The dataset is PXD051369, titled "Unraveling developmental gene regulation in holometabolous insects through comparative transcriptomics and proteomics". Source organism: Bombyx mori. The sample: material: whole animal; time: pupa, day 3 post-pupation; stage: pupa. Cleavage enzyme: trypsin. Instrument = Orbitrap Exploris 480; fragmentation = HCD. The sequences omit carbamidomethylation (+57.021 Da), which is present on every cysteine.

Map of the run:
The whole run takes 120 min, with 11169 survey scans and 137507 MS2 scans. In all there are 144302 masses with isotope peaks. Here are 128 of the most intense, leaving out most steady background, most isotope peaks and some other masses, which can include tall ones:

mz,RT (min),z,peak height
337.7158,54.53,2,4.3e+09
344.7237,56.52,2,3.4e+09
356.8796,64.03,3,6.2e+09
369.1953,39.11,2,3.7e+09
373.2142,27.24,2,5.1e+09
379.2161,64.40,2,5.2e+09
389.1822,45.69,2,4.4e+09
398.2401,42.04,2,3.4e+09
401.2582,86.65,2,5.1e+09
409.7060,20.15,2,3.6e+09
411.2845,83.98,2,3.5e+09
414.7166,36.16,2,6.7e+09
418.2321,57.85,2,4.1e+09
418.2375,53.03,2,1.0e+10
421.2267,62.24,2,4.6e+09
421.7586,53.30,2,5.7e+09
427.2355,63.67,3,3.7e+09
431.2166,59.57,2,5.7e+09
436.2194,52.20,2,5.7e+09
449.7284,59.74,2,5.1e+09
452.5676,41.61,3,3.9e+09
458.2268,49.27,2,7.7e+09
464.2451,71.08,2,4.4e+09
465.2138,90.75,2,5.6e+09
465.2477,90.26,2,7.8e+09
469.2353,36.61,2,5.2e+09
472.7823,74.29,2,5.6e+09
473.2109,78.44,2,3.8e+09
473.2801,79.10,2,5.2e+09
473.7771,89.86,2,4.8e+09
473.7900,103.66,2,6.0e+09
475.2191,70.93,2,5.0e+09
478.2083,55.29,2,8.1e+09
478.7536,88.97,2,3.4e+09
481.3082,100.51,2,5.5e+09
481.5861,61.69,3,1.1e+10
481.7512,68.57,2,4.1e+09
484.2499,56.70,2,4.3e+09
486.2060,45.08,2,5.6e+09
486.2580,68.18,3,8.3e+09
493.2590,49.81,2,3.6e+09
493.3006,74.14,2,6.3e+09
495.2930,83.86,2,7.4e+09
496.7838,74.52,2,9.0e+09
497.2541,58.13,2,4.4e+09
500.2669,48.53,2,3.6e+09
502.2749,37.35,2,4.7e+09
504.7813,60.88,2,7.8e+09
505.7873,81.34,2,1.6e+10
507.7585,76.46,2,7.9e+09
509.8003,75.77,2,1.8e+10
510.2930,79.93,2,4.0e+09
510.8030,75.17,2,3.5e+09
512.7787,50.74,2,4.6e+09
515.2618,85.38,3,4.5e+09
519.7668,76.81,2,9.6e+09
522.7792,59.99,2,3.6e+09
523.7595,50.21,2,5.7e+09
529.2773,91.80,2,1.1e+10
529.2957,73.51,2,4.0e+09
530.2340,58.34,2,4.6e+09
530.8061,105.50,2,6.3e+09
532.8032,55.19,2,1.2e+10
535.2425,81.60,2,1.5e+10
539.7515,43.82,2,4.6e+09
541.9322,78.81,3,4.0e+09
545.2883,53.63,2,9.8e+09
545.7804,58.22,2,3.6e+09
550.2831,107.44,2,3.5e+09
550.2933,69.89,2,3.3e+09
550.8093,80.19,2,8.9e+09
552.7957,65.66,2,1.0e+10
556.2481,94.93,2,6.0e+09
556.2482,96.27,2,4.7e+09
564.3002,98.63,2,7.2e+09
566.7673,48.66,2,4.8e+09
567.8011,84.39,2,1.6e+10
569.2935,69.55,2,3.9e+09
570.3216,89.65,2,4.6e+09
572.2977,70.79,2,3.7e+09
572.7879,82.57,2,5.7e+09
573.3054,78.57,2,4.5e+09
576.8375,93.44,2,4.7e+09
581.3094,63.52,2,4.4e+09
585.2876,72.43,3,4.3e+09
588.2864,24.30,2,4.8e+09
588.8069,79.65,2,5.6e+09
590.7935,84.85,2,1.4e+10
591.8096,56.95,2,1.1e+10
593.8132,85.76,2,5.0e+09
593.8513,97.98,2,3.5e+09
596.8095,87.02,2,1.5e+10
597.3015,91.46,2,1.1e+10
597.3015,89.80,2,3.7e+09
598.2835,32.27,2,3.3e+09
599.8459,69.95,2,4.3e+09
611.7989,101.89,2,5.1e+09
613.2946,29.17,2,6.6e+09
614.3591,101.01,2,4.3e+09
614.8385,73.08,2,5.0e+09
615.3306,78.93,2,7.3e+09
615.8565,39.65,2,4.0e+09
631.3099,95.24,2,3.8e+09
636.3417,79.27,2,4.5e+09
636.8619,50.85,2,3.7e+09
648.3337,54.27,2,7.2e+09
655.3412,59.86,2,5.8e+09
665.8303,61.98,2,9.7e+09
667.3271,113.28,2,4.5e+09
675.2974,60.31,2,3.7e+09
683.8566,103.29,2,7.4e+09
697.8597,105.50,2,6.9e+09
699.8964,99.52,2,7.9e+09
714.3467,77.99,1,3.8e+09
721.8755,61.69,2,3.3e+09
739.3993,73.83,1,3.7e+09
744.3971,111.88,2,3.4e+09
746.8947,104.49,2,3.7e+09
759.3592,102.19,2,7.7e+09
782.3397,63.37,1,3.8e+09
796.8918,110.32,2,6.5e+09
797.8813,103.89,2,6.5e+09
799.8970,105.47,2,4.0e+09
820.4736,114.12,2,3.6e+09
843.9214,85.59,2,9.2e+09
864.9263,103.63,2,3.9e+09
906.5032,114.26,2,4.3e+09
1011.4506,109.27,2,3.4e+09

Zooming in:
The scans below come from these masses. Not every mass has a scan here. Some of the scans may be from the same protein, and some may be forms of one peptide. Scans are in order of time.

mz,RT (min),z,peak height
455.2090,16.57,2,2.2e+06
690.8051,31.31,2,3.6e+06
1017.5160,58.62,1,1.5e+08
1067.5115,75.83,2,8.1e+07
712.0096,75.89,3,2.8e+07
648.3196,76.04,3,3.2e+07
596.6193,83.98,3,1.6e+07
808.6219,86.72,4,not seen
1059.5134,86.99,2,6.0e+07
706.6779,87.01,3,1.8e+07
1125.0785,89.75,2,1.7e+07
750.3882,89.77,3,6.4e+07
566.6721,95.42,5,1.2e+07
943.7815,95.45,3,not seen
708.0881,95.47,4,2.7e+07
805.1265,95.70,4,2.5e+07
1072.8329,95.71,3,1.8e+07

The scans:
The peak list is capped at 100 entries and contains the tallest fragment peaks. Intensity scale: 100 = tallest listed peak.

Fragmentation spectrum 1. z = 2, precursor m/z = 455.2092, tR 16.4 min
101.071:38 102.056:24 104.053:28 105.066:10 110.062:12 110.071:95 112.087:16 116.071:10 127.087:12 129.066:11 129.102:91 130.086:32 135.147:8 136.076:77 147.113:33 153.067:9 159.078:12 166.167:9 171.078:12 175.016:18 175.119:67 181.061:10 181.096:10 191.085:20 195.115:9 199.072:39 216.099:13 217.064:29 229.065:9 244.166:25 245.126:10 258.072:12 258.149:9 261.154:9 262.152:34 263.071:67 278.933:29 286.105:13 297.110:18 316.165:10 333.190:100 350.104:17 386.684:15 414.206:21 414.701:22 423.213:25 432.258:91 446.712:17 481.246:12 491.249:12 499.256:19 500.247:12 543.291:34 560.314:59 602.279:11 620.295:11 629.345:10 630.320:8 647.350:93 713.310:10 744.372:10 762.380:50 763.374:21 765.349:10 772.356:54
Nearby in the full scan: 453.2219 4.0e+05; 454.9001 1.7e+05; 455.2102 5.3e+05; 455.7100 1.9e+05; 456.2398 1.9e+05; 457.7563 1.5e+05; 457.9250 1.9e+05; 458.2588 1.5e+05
Potential peptides:
* M[+15.9949]DSQVASR	0.99
Marked peaks:
333.190: y_3
647.350: y_6
432.258: y_4
175.119: y_1
263.071: b_2
560.314: y_5
762.380: y_7
199.072: b_2-CH4SO
101.071: imm. Q
543.291: y_5-NH3
262.152: y_2
104.053: imm. M
423.213: prec-CH4SO++
350.104: b_3
112.087: imm. R-NH3
286.105: b_3-CH4SO
245.126: y_2-NH3
744.372: y_7-H2O
629.345: y_6-H2O
316.165: y_3-NH3
630.320: y_6-NH3

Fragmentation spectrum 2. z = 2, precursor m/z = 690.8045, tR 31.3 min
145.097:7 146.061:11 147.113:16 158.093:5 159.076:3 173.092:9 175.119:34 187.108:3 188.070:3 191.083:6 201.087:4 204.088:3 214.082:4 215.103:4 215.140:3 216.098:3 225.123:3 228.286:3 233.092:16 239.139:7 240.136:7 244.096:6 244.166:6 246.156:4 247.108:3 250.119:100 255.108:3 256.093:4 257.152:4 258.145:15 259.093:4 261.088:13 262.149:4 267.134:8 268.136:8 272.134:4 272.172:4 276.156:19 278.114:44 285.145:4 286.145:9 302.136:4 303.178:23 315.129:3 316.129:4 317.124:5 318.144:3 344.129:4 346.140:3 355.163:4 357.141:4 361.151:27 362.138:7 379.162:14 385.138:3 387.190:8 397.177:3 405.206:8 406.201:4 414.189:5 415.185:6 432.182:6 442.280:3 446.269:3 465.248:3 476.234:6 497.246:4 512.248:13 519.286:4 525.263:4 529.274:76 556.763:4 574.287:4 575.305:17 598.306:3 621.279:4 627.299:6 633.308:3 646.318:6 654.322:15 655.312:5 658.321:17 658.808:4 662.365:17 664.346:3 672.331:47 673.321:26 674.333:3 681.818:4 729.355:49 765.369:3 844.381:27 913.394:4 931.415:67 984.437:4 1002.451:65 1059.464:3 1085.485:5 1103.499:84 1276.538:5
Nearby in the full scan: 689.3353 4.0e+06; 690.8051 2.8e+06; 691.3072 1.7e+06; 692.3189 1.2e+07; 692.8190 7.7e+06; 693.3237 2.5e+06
Potential peptides:
* NYTASDAEPEQR	0.99
Marked peaks:
250.119: a_2
1103.499: y_10
529.274: y_4
931.415: y_8
1002.451: y_9
729.355: y_6
278.114: b_2
175.119: y_1
844.381: y_7
361.151: b_3-H2O
303.178: y_2
658.321: y_5
379.162: b_3
261.088: b_2-NH3
512.248: y_4-NH3
173.092: internal-TA
145.097: internal-TA-CO
362.138: b_3-NH3
1085.485: y_10-H2O
158.093: y_1-NH3
984.437: y_9-H2O
201.087: internal-AE
355.163: internal-PEQ
159.076: internal-AS

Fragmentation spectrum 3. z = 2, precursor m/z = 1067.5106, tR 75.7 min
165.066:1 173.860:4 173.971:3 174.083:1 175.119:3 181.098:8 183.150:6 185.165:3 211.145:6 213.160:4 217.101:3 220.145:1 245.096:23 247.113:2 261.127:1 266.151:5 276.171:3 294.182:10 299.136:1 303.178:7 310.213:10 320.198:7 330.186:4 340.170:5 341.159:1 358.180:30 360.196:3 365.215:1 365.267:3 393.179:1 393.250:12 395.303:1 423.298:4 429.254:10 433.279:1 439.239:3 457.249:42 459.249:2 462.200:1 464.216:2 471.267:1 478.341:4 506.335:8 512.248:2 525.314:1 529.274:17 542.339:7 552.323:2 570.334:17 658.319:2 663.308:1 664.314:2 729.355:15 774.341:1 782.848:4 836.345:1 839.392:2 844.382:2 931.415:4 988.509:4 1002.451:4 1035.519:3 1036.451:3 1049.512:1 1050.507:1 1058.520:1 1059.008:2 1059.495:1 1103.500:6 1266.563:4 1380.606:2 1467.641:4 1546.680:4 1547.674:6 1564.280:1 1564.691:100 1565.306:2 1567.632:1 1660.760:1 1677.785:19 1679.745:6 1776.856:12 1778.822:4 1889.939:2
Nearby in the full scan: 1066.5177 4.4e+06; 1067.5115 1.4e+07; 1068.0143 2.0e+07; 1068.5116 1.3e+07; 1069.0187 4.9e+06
Compared with scan 2, this peptide measures about 753.41 Da heavier. Shared peaks include scan 2's y_2, y_4, y_5, y_6, y_7, y_8, y_9 and y_10.
Potential peptides:
* M[+15.9949]PIVIPSNYTASDAEPEQR	0.99
Marked peaks:
1564.691: y_14
457.249: b_4
358.180: b_3
245.096: b_2
1677.785: y_15
570.334: b_5
529.274: y_4
729.355: y_6
1776.856: y_16
393.250: b_4-CH4SO
429.254: a_4
310.213: internal-PIV
294.182: b_3-CH4SO
506.335: b_5-CH4SO
181.098: b_2-CH4SO
542.339: a_5
303.178: y_2
1547.674: y_14-NH3
183.150: internal-PI-CO
1103.500: y_10
211.145: internal-PI
340.170: b_3-H2O
330.186: a_3
1467.641: y_13
423.298: internal-PIVI
1546.680: y_14-H2O
213.160: internal-IV
931.415: y_8
1002.451: y_9
782.848: y_14++
1266.563: y_11
217.101: a_2
175.119: y_1
439.239: b_4-H2O
1035.519: prec-CH4SO++
185.165: internal-IV-CO
1380.606: y_12
512.248: y_4-NH3
552.323: b_5-H2O
1889.939: y_17
844.382: y_7
658.319: y_5
1059.008: prec-NH3++
839.392: y_15++
299.136: internal-PSN
1660.760: y_15-NH3
462.200: internal-PSNY
774.341: y_14-NH3++

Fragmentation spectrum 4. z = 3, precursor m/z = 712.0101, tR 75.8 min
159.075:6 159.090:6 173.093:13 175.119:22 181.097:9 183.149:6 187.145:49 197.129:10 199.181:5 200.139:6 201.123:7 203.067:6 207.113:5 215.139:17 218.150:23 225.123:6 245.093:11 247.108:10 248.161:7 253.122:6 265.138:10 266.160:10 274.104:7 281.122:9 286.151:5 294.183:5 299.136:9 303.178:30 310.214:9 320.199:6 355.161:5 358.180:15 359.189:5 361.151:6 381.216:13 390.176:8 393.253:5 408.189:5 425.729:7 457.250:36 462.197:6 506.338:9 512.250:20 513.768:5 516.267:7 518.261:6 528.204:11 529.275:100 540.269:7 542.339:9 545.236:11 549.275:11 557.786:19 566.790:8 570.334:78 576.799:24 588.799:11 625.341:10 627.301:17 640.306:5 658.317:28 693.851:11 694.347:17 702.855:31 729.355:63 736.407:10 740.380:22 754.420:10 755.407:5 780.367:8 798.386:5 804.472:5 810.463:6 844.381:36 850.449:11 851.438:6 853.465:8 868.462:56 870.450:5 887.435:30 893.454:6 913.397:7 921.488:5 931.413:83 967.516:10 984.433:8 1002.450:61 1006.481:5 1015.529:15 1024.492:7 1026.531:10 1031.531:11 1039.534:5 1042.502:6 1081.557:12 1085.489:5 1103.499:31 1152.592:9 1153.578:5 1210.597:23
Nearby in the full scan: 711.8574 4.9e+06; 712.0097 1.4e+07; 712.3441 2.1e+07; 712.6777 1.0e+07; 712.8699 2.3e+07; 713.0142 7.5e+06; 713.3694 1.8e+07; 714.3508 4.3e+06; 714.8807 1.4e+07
Same neutral mass as scan 3, at another charge and at about the same time. Shared peaks include that scan's y_2, y_4, y_5, y_6, y_7, y_8, y_9 and y_10.
Potential peptides:
* M[+15.9949]PIVIPSNYTASDAEPEQR	0.99
Marked peaks:
529.275: y_4
931.413: y_8
570.334: b_5
729.355: y_6
1002.450: y_9
868.462: b_8
457.250: b_4
844.381: y_7
1103.499: y_10
303.178: y_2
658.317: y_5
175.119: y_1
512.250: y_4-NH3
358.180: b_3
173.093: internal-TA
245.093: b_2
850.449: b_8-H2O
1031.531: b_9
736.407: b_7-H2O
265.138: y_4++
754.420: b_7
299.136: internal-PSN
506.338: b_5-CH4SO
310.214: internal-PIV
181.097: b_2-CH4SO
542.339: a_5
984.433: y_9-H2O
274.104: internal-ASD
913.397: y_8-H2O
462.197: internal-PSNY
159.075: internal-AS
203.067: internal-SD
851.438: b_8-NH3
393.253: b_4-CH4SO
286.151: y_2-NH3
355.161: internal-PEQ
640.306: y_5-H2O
1085.489: y_10-H2O
294.183: b_3-CH4SO
Probable second peptide in the scan: TLENNLLSYETK, charge 2, m/z 712.87; its peaks: b_2 215.139, y_2 248.161, y_4 540.269, y_5 627.301, y_6 740.380, y_7 853.465, y_8 967.516, y_9 1081.557, y_10 1210.597

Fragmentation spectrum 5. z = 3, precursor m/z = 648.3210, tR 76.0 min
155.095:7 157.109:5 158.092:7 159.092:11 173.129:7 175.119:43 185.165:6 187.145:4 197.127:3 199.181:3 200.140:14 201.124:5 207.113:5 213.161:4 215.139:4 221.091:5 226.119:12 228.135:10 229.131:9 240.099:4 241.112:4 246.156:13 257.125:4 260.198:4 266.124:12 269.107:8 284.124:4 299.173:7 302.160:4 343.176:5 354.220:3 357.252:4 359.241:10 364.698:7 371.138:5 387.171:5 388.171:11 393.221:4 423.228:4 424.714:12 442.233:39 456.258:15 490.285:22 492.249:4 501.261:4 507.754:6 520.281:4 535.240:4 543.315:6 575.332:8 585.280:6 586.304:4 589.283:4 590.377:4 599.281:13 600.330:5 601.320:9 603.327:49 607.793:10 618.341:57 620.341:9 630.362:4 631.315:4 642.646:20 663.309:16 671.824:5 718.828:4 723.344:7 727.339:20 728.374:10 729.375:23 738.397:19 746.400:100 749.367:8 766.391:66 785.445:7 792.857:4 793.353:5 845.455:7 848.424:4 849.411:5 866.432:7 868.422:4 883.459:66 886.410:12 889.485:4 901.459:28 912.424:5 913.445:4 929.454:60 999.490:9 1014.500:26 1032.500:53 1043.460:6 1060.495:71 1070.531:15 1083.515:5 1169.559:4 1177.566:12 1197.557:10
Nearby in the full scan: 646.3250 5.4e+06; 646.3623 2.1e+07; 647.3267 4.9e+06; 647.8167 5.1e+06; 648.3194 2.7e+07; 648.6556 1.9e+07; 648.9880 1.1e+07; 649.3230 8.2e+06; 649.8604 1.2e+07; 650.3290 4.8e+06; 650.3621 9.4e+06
Potential peptides:
* RGELFYYMHQQMIAR	0.99
Marked peaks:
746.400: y_6
1060.495: b_8
883.459: y_7
766.391: b_6
929.454: b_7
618.341: y_5
1032.500: a_8
603.327: b_5
175.119: y_1
442.233: y_7++
901.459: a_7
1014.500: y_8
729.375: y_6-NH3
490.285: y_4
642.646: prec-NH3+++
727.339: b_11++
738.397: a_6
663.309: b_10++
456.258: b_4
246.156: y_2
599.281: b_9++
266.124: internal-HQ
1177.566: y_9
1197.557: b_9
359.241: y_3
601.320: y_5-NH3
229.131: y_2-NH3
269.107: internal-MH
575.332: a_5
749.367: b_6-NH3
866.432: y_7-NH3
158.092: y_1-NH3
507.754: y_8++
1043.460: b_8-NH3
343.176: b_3
912.424: b_7-NH3
793.353: b_12++ isotope
157.109: y_1-H2O
1169.559: a_9
241.112: internal-MH-CO
589.283: y_9++
257.125: internal-QQ
718.828: b_11-NH3++
586.304: b_5-NH3
792.857: b_12++

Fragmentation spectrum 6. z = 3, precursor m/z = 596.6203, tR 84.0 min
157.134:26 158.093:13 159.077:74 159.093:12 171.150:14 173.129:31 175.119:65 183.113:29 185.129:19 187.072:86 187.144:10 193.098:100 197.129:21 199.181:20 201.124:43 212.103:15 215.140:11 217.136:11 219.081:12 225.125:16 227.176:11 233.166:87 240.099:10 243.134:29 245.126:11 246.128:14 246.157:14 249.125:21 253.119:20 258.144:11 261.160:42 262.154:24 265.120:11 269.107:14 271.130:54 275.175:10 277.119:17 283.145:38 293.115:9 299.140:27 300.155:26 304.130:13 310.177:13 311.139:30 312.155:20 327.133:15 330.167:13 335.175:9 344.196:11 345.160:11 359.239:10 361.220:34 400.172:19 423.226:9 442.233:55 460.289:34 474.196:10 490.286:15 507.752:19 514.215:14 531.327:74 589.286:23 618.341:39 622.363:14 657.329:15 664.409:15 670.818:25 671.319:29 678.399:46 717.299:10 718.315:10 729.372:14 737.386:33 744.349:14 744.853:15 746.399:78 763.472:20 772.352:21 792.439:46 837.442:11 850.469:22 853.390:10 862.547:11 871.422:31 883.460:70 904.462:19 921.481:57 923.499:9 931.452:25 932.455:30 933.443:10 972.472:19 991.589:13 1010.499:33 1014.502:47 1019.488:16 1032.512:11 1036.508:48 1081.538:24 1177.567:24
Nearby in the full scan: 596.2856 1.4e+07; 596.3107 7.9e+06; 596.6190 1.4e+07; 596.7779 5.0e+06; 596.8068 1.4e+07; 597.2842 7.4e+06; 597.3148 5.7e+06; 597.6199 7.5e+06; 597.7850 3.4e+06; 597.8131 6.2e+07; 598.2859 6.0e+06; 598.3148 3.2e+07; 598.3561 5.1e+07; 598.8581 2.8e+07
Potential peptides:
* GELFYYMHQQMIAR via the M+1 peak	0.99
Marked peaks:
187.072: b_2
746.399: y_6
159.077: a_2
883.460: y_7
175.119: y_1
442.233: y_7++
1014.502: y_8
618.341: y_5
671.319: y_10++ isotope
300.155: b_3
670.818: y_10++
1177.567: y_9
589.286: y_9++
507.752: y_8++
490.286: y_4
744.853: y_11++ isotope
729.372: y_6-NH3
246.157: y_2
744.349: y_11++
158.093: y_1-NH3
359.239: y_3

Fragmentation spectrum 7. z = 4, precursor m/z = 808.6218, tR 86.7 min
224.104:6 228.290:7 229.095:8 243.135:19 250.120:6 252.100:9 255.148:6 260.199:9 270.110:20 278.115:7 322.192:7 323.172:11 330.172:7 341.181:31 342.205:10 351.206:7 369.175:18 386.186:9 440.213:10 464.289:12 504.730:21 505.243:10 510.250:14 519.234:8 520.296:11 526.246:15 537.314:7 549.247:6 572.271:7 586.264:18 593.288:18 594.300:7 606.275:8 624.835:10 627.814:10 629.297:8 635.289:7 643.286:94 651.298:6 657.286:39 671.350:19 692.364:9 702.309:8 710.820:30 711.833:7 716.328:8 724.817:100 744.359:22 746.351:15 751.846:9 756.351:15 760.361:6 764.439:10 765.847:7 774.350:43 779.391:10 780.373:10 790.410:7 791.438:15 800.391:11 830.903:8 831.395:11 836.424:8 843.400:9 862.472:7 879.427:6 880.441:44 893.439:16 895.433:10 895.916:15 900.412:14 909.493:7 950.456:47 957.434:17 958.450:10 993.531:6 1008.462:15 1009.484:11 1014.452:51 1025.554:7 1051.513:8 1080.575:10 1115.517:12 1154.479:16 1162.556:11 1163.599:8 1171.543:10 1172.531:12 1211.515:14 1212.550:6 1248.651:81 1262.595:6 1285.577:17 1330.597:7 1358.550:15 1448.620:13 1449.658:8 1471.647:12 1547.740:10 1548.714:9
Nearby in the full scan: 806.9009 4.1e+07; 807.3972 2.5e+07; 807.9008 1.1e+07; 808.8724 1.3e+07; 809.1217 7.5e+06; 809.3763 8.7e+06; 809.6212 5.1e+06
Potential peptides:
* FTHLQHDEYNYVIEVNNTGGGSVMGM[+15.9949]FR	0.60
* FTHLQHDEYNYVIEVNNTGGGSVM[+15.9949]GMFR	0.40
Marked peaks under the best match:
724.817: b_11++
643.286: b_10++
1014.452: y_10
950.456: y_10-CH4SO
774.350: b_12++
657.286: y_5
504.730: b_8++
586.264: b_9++
593.288: y_5-CH4SO
1285.577: b_10
957.434: y_9
1154.479: b_9-NH3
893.439: y_9-CH4SO
526.246: y_4
756.351: y_6
1008.462: b_8
1211.515: y_12-H2O
900.412: y_8
1448.620: b_11
1115.517: y_11
440.213: b_7++
342.205: internal-VIE
895.433: b_14++
1171.543: b_9
779.391: y_7-CH4SO
692.364: y_6-CH4SO
386.186: b_3
843.400: y_7
1051.513: y_11-CH4SO
830.903: b_13++
606.275: y_12-H2O++
322.192: y_2
765.847: b_12-NH3++
879.427: b_7
549.247: y_11-H2O++

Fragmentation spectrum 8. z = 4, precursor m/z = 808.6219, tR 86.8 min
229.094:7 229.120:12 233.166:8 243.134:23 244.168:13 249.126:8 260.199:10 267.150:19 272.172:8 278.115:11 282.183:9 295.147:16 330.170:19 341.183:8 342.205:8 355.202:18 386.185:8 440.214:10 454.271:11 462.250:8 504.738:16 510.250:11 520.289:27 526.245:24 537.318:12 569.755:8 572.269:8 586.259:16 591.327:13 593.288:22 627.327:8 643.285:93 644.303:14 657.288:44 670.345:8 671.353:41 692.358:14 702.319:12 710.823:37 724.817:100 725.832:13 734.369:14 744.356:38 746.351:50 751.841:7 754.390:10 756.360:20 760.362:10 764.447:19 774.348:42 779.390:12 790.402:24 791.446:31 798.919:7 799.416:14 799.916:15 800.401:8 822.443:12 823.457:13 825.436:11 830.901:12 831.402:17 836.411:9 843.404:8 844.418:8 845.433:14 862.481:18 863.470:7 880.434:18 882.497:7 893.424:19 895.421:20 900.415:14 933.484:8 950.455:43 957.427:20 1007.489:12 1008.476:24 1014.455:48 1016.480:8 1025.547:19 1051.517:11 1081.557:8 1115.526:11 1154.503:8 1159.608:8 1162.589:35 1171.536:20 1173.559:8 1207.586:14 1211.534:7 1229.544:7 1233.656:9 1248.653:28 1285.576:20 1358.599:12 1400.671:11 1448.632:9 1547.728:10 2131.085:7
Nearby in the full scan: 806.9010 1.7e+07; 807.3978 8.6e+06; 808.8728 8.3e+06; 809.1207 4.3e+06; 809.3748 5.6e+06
Potential peptides:
* FTHLQHDEYNYVIEVNNTGGGSVMGM[+15.9949]FR	0.70
* FTHLQHDEYNYVIEVNNTGGGSVM[+15.9949]GMFR	0.25
Marked peaks under the best match:
724.817: b_11++
643.285: b_10++
1014.455: y_10
657.288: y_5
950.455: y_10-CH4SO
774.348: b_12++
526.245: y_4
1008.476: b_8
593.288: y_5-CH4SO
756.360: y_6
1285.576: b_10
957.427: y_9
1171.536: b_9
895.421: b_14++
831.402: b_13++ isotope
586.259: b_9++
504.738: b_8++
692.358: y_6-CH4SO
900.415: y_8
830.901: b_13++
779.390: y_7-CH4SO
1358.599: y_24-NH3++
1115.526: y_11
1547.728: b_12
440.214: b_7++
1448.632: b_11
836.411: y_8-CH4SO
627.327: b_5
462.250: y_4-CH4SO
249.126: b_2
1154.503: b_9-NH3
342.205: internal-VIE
843.404: y_7
386.185: b_3
1229.544: y_12
1211.534: y_12-H2O

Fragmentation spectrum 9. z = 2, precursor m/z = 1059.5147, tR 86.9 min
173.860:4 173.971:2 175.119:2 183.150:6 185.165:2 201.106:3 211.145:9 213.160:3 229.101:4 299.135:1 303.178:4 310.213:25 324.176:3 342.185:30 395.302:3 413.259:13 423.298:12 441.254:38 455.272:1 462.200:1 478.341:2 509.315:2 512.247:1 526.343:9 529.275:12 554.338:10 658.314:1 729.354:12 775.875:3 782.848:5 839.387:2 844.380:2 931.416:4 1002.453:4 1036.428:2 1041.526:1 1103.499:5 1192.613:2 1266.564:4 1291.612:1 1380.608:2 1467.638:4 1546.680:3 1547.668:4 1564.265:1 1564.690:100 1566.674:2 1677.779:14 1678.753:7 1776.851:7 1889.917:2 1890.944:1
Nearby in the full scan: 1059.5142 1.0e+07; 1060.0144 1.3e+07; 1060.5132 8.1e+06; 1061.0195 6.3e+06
Compared with scan 3, this peptide measures about 15.99 Da lighter. The peaks in common include scan 3's y_12, y_13, y_14, y_14++, y_15, y_15++, y_16 and y_17. Moved by the same mass: scan 3's b_2 to 229.101, b_3 to 342.185, b_4 to 441.254, b_5 to 554.338.
Potential peptides:
* MPIVIPSNYTASDAEPEQR	0.99
Marked peaks:
1564.690: y_14
441.254: b_4
342.185: b_3
310.213: internal-PIV
1677.779: y_15
413.259: a_4
729.354: y_6
423.298: internal-PIVI
529.275: y_4
554.338: b_5
211.145: internal-PI
526.343: a_5
1776.851: y_16
183.150: internal-PI-CO
1103.499: y_10
782.848: y_14++
229.101: b_2
1467.638: y_13
1547.668: y_14-NH3
303.178: y_2
931.416: y_8
1002.453: y_9
1266.564: y_11
1546.680: y_14-H2O
201.106: a_2
324.176: b_3-H2O
213.160: internal-IV
175.119: y_1
1380.608: y_12
1889.917: y_17
839.387: y_15++
844.380: y_7
185.165: internal-IV-CO
512.247: y_4-NH3
658.314: y_5
462.200: internal-PSNY
299.135: internal-PSN

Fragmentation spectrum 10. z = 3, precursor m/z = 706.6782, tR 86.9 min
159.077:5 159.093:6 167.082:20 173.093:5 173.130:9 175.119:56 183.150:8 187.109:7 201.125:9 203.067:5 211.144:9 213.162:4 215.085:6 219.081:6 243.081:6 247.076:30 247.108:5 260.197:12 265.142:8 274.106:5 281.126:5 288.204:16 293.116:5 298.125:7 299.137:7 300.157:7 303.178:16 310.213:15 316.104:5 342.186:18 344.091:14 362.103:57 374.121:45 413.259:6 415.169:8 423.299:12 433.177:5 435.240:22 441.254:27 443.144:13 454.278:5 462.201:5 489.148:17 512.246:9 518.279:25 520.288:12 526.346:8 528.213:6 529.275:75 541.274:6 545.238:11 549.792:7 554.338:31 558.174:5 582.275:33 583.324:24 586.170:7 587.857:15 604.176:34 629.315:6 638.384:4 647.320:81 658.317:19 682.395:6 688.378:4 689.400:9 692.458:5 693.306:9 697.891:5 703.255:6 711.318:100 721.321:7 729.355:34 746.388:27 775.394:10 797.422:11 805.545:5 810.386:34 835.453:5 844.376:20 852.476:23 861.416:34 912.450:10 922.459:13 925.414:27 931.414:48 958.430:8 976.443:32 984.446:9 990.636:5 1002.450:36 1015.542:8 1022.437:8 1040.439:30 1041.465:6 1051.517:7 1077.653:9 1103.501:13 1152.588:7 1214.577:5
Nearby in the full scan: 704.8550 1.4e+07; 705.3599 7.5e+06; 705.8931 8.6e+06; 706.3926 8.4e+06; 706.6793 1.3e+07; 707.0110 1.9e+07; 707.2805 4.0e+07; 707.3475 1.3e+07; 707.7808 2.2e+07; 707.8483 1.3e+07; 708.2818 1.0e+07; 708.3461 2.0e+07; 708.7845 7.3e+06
Same neutral mass as scan 9, at another charge and at about the same time. Recurring here: that scan's y_2, y_4, y_5, y_6, y_7, y_8, y_9 and y_10.
Potential peptides:
* MPIVIPSNYTASDAEPEQR	0.99
Marked peaks:
529.275: y_4
175.119: y_1
931.414: y_8
1002.450: y_9
729.355: y_6
554.338: b_5
441.254: b_4
852.476: b_8
844.376: y_7
658.317: y_5
342.186: b_3
303.178: y_2
310.213: internal-PIV
1103.501: y_10
423.299: internal-PIVI
984.446: y_9-H2O
512.246: y_4-NH3
1015.542: b_9
526.346: a_5
265.142: y_4++
299.137: internal-PSN
413.259: a_4
462.201: internal-PSNY
274.106: internal-ASD
281.126: internal-PSN-H2O

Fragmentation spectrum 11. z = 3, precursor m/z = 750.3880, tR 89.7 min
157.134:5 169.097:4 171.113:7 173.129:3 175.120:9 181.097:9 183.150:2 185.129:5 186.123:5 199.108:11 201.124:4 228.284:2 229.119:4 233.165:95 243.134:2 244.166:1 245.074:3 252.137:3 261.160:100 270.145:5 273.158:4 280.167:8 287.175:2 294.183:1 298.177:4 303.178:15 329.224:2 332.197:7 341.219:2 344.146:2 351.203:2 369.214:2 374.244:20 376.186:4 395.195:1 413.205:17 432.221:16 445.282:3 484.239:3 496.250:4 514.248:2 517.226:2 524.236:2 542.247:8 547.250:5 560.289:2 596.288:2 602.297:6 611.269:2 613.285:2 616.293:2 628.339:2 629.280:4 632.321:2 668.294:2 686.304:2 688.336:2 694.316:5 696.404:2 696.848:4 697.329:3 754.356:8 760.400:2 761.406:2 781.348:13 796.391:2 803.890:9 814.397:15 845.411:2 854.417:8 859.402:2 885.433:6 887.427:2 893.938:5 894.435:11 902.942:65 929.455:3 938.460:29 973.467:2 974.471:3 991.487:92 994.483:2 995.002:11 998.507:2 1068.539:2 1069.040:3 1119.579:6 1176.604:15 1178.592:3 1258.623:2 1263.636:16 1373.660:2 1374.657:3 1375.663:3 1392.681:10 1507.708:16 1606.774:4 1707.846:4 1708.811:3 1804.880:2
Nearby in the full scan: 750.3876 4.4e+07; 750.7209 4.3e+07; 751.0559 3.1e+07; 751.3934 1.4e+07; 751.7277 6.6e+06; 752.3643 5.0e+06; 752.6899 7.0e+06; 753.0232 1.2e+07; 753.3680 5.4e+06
Potential peptides:
* IFIAPTVDESGKPLSFDEQR	0.99
Marked peaks:
261.160: b_2
233.165: a_2
991.487: y_8
902.942: y_16++
938.460: y_17++
374.244: b_3
413.205: internal-PTVD
1263.636: y_11
1507.708: y_13
432.221: y_3
1176.604: y_10
303.178: y_2
781.348: y_6
995.002: y_18++
894.435: y_7
199.108: internal-PT
1392.681: y_12
803.890: y_14++
175.120: y_1
181.097: internal-PT-H2O
542.247: internal-PTVDE
854.417: y_15++
754.356: y_13++
280.167: internal-PTV-H2O
171.113: internal-PT-CO
332.197: internal-FIA
1119.579: y_9
893.938: y_16-H2O++
157.134: internal-IA-CO
185.129: internal-IA
694.316: y_5
186.123: internal-GK
547.250: y_4
270.145: internal-APT
298.177: internal-PTV
629.280: internal-PTVDES
273.158: internal-SGK
201.124: internal-TV
169.097: internal-AP
496.250: y_8++
696.848: y_12++
1606.774: y_14
445.282: b_4
1375.663: y_12-NH3
252.137: internal-APT-H2O
1374.657: y_12-H2O
1069.040: y_19++ isotope
173.129: internal-TV-CO
929.455: y_17-H2O++
632.321: y_11++
1804.880: y_16
369.214: internal-APTV
845.411: y_15-H2O++
1068.539: y_19++
560.289: y_9++
973.467: y_8-H2O
344.146: internal-VDE
688.336: y_12-NH3++

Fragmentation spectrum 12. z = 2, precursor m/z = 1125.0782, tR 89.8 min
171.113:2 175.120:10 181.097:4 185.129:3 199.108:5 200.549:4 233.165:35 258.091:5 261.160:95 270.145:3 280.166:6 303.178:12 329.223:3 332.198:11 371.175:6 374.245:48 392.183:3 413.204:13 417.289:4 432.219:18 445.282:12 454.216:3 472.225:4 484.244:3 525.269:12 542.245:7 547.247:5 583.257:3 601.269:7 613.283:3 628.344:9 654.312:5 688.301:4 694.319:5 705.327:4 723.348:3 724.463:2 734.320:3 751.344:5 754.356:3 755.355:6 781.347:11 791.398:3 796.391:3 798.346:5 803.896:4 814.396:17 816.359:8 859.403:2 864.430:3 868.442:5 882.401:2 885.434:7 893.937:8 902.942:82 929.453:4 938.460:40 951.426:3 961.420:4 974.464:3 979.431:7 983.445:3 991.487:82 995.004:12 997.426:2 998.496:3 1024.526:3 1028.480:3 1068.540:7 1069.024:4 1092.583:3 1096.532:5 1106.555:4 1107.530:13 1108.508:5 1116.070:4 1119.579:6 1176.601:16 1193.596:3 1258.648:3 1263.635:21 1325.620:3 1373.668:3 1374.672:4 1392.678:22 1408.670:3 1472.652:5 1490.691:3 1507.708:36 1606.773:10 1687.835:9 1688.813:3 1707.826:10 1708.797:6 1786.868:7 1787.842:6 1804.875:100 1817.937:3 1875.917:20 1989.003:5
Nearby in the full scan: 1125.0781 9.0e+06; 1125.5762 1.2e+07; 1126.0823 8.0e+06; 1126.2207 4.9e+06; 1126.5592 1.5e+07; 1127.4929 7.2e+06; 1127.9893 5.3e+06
The same neutral mass as scan 11, at another charge and at about the same time. The peaks in common include that scan's y_13++, y_14, y_14++, y_16, y_16++, y_17++, y_18++ and y_19++.
Potential peptides:
* IFIAPTVDESGKPLSFDEQR	0.99
Marked peaks:
1804.875: y_16
261.160: b_2
991.487: y_8
902.942: y_16++
374.245: b_3
938.460: y_17++
1507.708: y_13
233.165: a_2
1392.678: y_12
1263.635: y_11
1875.917: y_17
432.219: y_3
1176.601: y_10
413.204: internal-PTVD
303.178: y_2
445.282: b_4
995.004: y_18++
332.198: internal-FIA
781.347: y_6
1707.826: y_15
175.120: y_1
1606.773: y_14
893.937: y_16-H2O++
1068.540: y_19++
1786.868: y_16-H2O
542.245: internal-PTVDE
1119.579: y_9
1787.842: y_16-NH3
694.319: y_5
1989.003: y_18
547.247: y_4
199.108: internal-PT
181.097: internal-PT-H2O
803.896: y_14++
417.289: a_4
1374.672: y_12-H2O
1116.070: prec-H2O++
929.453: y_17-H2O++
270.145: internal-APT
754.356: y_13++
185.129: internal-IA
1817.937: b_17
1490.691: y_13-NH3
974.464: y_8-NH3
171.113: internal-PT-CO

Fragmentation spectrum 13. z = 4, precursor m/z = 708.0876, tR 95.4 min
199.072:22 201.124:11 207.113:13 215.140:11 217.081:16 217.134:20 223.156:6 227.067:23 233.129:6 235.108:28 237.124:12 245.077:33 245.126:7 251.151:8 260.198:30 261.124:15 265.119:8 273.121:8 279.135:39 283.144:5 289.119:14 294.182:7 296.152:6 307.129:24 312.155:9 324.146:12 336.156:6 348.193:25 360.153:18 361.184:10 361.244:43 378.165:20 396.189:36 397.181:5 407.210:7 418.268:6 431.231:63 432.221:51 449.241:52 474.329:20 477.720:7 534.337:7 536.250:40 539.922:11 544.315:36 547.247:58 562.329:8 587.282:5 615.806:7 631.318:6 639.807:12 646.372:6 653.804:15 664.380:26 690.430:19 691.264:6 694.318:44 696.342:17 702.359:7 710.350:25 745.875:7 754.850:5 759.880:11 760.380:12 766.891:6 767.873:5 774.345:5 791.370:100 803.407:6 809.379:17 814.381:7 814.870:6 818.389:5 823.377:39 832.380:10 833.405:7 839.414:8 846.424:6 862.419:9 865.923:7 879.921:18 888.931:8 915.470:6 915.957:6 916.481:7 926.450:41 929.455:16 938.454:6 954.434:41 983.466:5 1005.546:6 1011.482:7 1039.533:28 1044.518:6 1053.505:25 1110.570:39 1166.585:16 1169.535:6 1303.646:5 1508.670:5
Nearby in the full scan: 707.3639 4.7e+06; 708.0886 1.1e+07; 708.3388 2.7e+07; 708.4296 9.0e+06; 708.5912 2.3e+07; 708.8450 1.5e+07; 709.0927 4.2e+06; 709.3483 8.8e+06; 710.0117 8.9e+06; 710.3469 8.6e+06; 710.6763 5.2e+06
Potential peptides:
* EDIGTNLHHWHWHLVYPFDAADR	0.99
Marked peaks:
791.370: y_7
547.247: y_5
432.221: y_4
694.318: y_6
954.434: y_8
823.377: b_13-H2O++
396.189: y_7++
245.077: b_2
1053.505: y_9
227.067: b_2-H2O
879.921: b_14-H2O++
929.455: b_15-H2O++
217.081: a_2
1166.585: y_10
832.380: b_13++
361.184: y_3
862.419: y_21+++
265.119: y_5-H2O++
273.121: y_2-NH3
888.931: b_14++
477.720: y_8++
1011.482: b_16-NH3++
938.454: b_15++
1303.646: y_11
754.850: b_12-H2O++
774.345: y_7-NH3

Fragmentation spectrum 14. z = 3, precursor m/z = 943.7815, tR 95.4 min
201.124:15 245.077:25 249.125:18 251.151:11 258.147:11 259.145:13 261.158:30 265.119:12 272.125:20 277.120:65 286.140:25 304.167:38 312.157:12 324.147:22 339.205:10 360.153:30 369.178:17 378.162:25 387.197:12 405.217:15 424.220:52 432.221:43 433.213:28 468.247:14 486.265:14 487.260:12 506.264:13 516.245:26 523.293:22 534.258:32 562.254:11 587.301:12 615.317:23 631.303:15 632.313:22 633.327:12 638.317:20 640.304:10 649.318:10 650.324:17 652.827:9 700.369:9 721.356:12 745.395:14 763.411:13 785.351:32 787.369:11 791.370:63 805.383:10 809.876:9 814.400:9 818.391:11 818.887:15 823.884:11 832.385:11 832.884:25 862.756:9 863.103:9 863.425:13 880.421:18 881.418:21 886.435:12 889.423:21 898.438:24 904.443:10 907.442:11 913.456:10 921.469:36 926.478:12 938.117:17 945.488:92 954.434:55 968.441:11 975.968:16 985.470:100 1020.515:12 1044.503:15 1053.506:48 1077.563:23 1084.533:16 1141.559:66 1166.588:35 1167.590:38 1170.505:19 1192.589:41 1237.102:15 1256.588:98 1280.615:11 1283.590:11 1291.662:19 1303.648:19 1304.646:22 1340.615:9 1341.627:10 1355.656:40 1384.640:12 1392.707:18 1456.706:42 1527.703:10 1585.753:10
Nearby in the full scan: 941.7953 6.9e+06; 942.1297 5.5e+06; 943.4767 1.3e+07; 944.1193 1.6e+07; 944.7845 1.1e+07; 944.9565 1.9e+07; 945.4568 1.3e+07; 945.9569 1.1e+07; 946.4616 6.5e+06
The same neutral mass as scan 13, at another charge and at about the same time. Recurring here: scan 13's b_2, b_13++, y_4, y_7, y_8, y_9, y_10 and y_11.
Potential peptides:
* EDIGTNLHHWHWHLVYPFDAADR	0.90
Marked peaks:
791.370: y_7
954.434: y_8
1053.506: y_9
432.221: y_4
1167.590: y_10 isotope
1166.588: y_10
245.077: b_2
1304.646: y_11 isotope
1303.648: y_11
880.421: b_8
938.117: prec-NH3+++
832.385: b_13++
805.383: y_13-NH3++
1341.627: b_11 isotope
1340.615: b_11

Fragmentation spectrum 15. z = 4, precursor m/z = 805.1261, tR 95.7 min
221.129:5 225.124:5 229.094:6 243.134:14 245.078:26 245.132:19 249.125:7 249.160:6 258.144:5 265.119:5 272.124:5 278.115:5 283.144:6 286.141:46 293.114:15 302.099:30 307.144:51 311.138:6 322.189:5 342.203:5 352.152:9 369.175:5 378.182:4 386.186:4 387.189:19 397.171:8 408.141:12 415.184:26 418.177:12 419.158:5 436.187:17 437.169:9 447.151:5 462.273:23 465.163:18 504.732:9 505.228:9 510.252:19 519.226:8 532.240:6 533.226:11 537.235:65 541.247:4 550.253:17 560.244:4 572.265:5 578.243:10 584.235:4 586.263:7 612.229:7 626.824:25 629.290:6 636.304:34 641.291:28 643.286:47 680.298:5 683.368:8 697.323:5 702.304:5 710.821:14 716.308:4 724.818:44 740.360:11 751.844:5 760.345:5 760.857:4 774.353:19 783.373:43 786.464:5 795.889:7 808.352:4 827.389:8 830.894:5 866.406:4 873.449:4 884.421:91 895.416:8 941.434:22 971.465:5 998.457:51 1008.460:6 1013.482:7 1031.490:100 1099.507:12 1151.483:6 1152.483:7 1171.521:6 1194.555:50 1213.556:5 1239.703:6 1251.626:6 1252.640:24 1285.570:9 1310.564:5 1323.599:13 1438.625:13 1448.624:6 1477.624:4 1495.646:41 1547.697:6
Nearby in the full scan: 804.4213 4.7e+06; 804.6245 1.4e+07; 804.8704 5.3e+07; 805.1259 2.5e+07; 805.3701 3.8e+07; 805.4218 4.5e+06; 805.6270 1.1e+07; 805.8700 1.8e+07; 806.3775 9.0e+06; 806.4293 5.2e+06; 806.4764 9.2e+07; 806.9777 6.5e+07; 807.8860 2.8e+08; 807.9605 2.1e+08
Potential peptides:
* FTHLQHDEYNYVIEVNNTGGGSVMGMFR via the M+2 peak	0.98
Marked peaks:
884.421: y_8
998.457: y_10
643.286: b_10++
724.818: b_11++
641.291: y_5
941.434: y_9
774.353: b_12++
510.252: y_4
550.253: y_11++
408.141: internal-DEY
1099.507: y_11
740.360: y_6
1285.570: b_10
504.732: b_8++
895.416: b_14++
827.389: y_7
586.263: b_9++
249.125: b_2
1448.624: b_11
1547.697: b_12
1171.521: b_9
1008.460: b_8
221.129: a_2
342.203: internal-VIE
830.894: b_13++
1213.556: y_12
322.189: y_2
1310.564: y_13-NH3
541.247: y_11-H2O++
866.406: y_8-H2O
386.186: b_3
716.308: b_11-NH3++

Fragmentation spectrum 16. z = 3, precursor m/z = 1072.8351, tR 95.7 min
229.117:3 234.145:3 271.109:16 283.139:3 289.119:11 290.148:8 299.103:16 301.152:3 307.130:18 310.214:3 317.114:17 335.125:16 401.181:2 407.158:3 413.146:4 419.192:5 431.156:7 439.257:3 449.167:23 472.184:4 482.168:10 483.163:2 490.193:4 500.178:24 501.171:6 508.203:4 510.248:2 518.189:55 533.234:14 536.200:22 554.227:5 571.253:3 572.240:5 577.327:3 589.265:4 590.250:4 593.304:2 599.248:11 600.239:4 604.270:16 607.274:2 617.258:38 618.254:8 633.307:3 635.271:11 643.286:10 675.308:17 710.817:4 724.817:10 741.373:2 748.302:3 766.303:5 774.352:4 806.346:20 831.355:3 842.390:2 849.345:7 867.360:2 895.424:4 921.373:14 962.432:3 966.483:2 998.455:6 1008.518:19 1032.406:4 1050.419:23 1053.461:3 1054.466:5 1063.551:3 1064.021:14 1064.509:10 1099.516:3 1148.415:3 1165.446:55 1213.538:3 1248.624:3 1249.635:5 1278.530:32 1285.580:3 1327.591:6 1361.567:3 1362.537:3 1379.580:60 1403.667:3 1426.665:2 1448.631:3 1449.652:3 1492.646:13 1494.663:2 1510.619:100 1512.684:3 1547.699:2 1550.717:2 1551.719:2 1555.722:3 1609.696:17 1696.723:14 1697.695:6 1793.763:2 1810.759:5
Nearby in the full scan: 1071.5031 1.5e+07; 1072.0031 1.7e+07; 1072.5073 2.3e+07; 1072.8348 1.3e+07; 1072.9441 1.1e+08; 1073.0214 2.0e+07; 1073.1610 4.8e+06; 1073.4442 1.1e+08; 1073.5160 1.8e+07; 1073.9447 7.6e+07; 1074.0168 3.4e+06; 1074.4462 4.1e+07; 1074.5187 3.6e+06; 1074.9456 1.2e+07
Potential peptides:
* FTHLQHDEYNYVIEVNNTGGGSVMGMFR via the M+1 peak	0.90
Marked peaks:
724.817: b_11++
643.286: b_10++
1327.591: y_13
998.455: y_10
774.352: b_12++
895.424: b_14++
1512.684: b_27-NH3++
1448.631: b_11
1099.516: y_11
1213.538: y_12
1555.722: y_15
1285.580: b_10
607.274: y_12++
1426.665: y_14
1547.699: b_12
510.248: y_4

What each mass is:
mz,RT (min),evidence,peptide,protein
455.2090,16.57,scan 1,M[+15.9949]DSQVASR,a variant or close relative of Phenoloxidase subunit 1 (Q27451)
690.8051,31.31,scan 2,NYTASDAEPEQR,a variant or close relative of Phenoloxidase subunit 1 (Q27451)
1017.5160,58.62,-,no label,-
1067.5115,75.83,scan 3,M[+15.9949]PIVIPSNYTASDAEPEQR,a variant or close relative of Phenoloxidase subunit 1 (Q27451)
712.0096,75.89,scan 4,M[+15.9949]PIVIPSNYTASDAEPEQR,a variant or close relative of Phenoloxidase subunit 1 (Q27451)
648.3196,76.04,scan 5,RGELFYYMHQQMIAR,a variant or close relative of Phenoloxidase subunit 1 (Q27451)
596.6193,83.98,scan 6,GELFYYMHQQMIAR via the M+1 peak,a variant or close relative of Phenoloxidase subunit 1 (Q27451)
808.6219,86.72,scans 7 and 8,FTHLQHDEYNYVIEVNNTGGGSVMGM[+15.9949]FR (site uncertain),a variant or close relative of Phenoloxidase subunit 1 (Q27451)
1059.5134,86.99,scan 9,MPIVIPSNYTASDAEPEQR,a variant or close relative of Phenoloxidase subunit 1 (Q27451)
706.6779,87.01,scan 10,MPIVIPSNYTASDAEPEQR,a variant or close relative of Phenoloxidase subunit 1 (Q27451)
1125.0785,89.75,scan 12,IFIAPTVDESGKPLSFDEQR,a variant or close relative of Phenoloxidase subunit 1 (Q27451)
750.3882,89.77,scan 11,IFIAPTVDESGKPLSFDEQR,a variant or close relative of Phenoloxidase subunit 1 (Q27451)
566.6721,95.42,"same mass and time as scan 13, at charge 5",EDIGTNLHHWHWHLVYPFDAADR,a variant or close relative of Phenoloxidase subunit 1 (Q27451)
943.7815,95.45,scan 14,EDIGTNLHHWHWHLVYPFDAADR,a variant or close relative of Phenoloxidase subunit 1 (Q27451)
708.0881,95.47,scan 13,EDIGTNLHHWHWHLVYPFDAADR,a variant or close relative of Phenoloxidase subunit 1 (Q27451)
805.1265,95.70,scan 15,FTHLQHDEYNYVIEVNNTGGGSVMGMFR via the M+2 peak,a variant or close relative of Phenoloxidase subunit 1 (Q27451)
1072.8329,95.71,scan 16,FTHLQHDEYNYVIEVNNTGGGSVMGMFR via the M+1 peak,a variant or close relative of Phenoloxidase subunit 1 (Q27451)

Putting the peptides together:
- Scans 1, 2, 3, 4, 5, 6, 7, 8, 9, 10, 11, 12, 13, 14, 15 and 16: 8 peptides of Phenoloxidase subunit 1 (Q27451) or of its close relatives.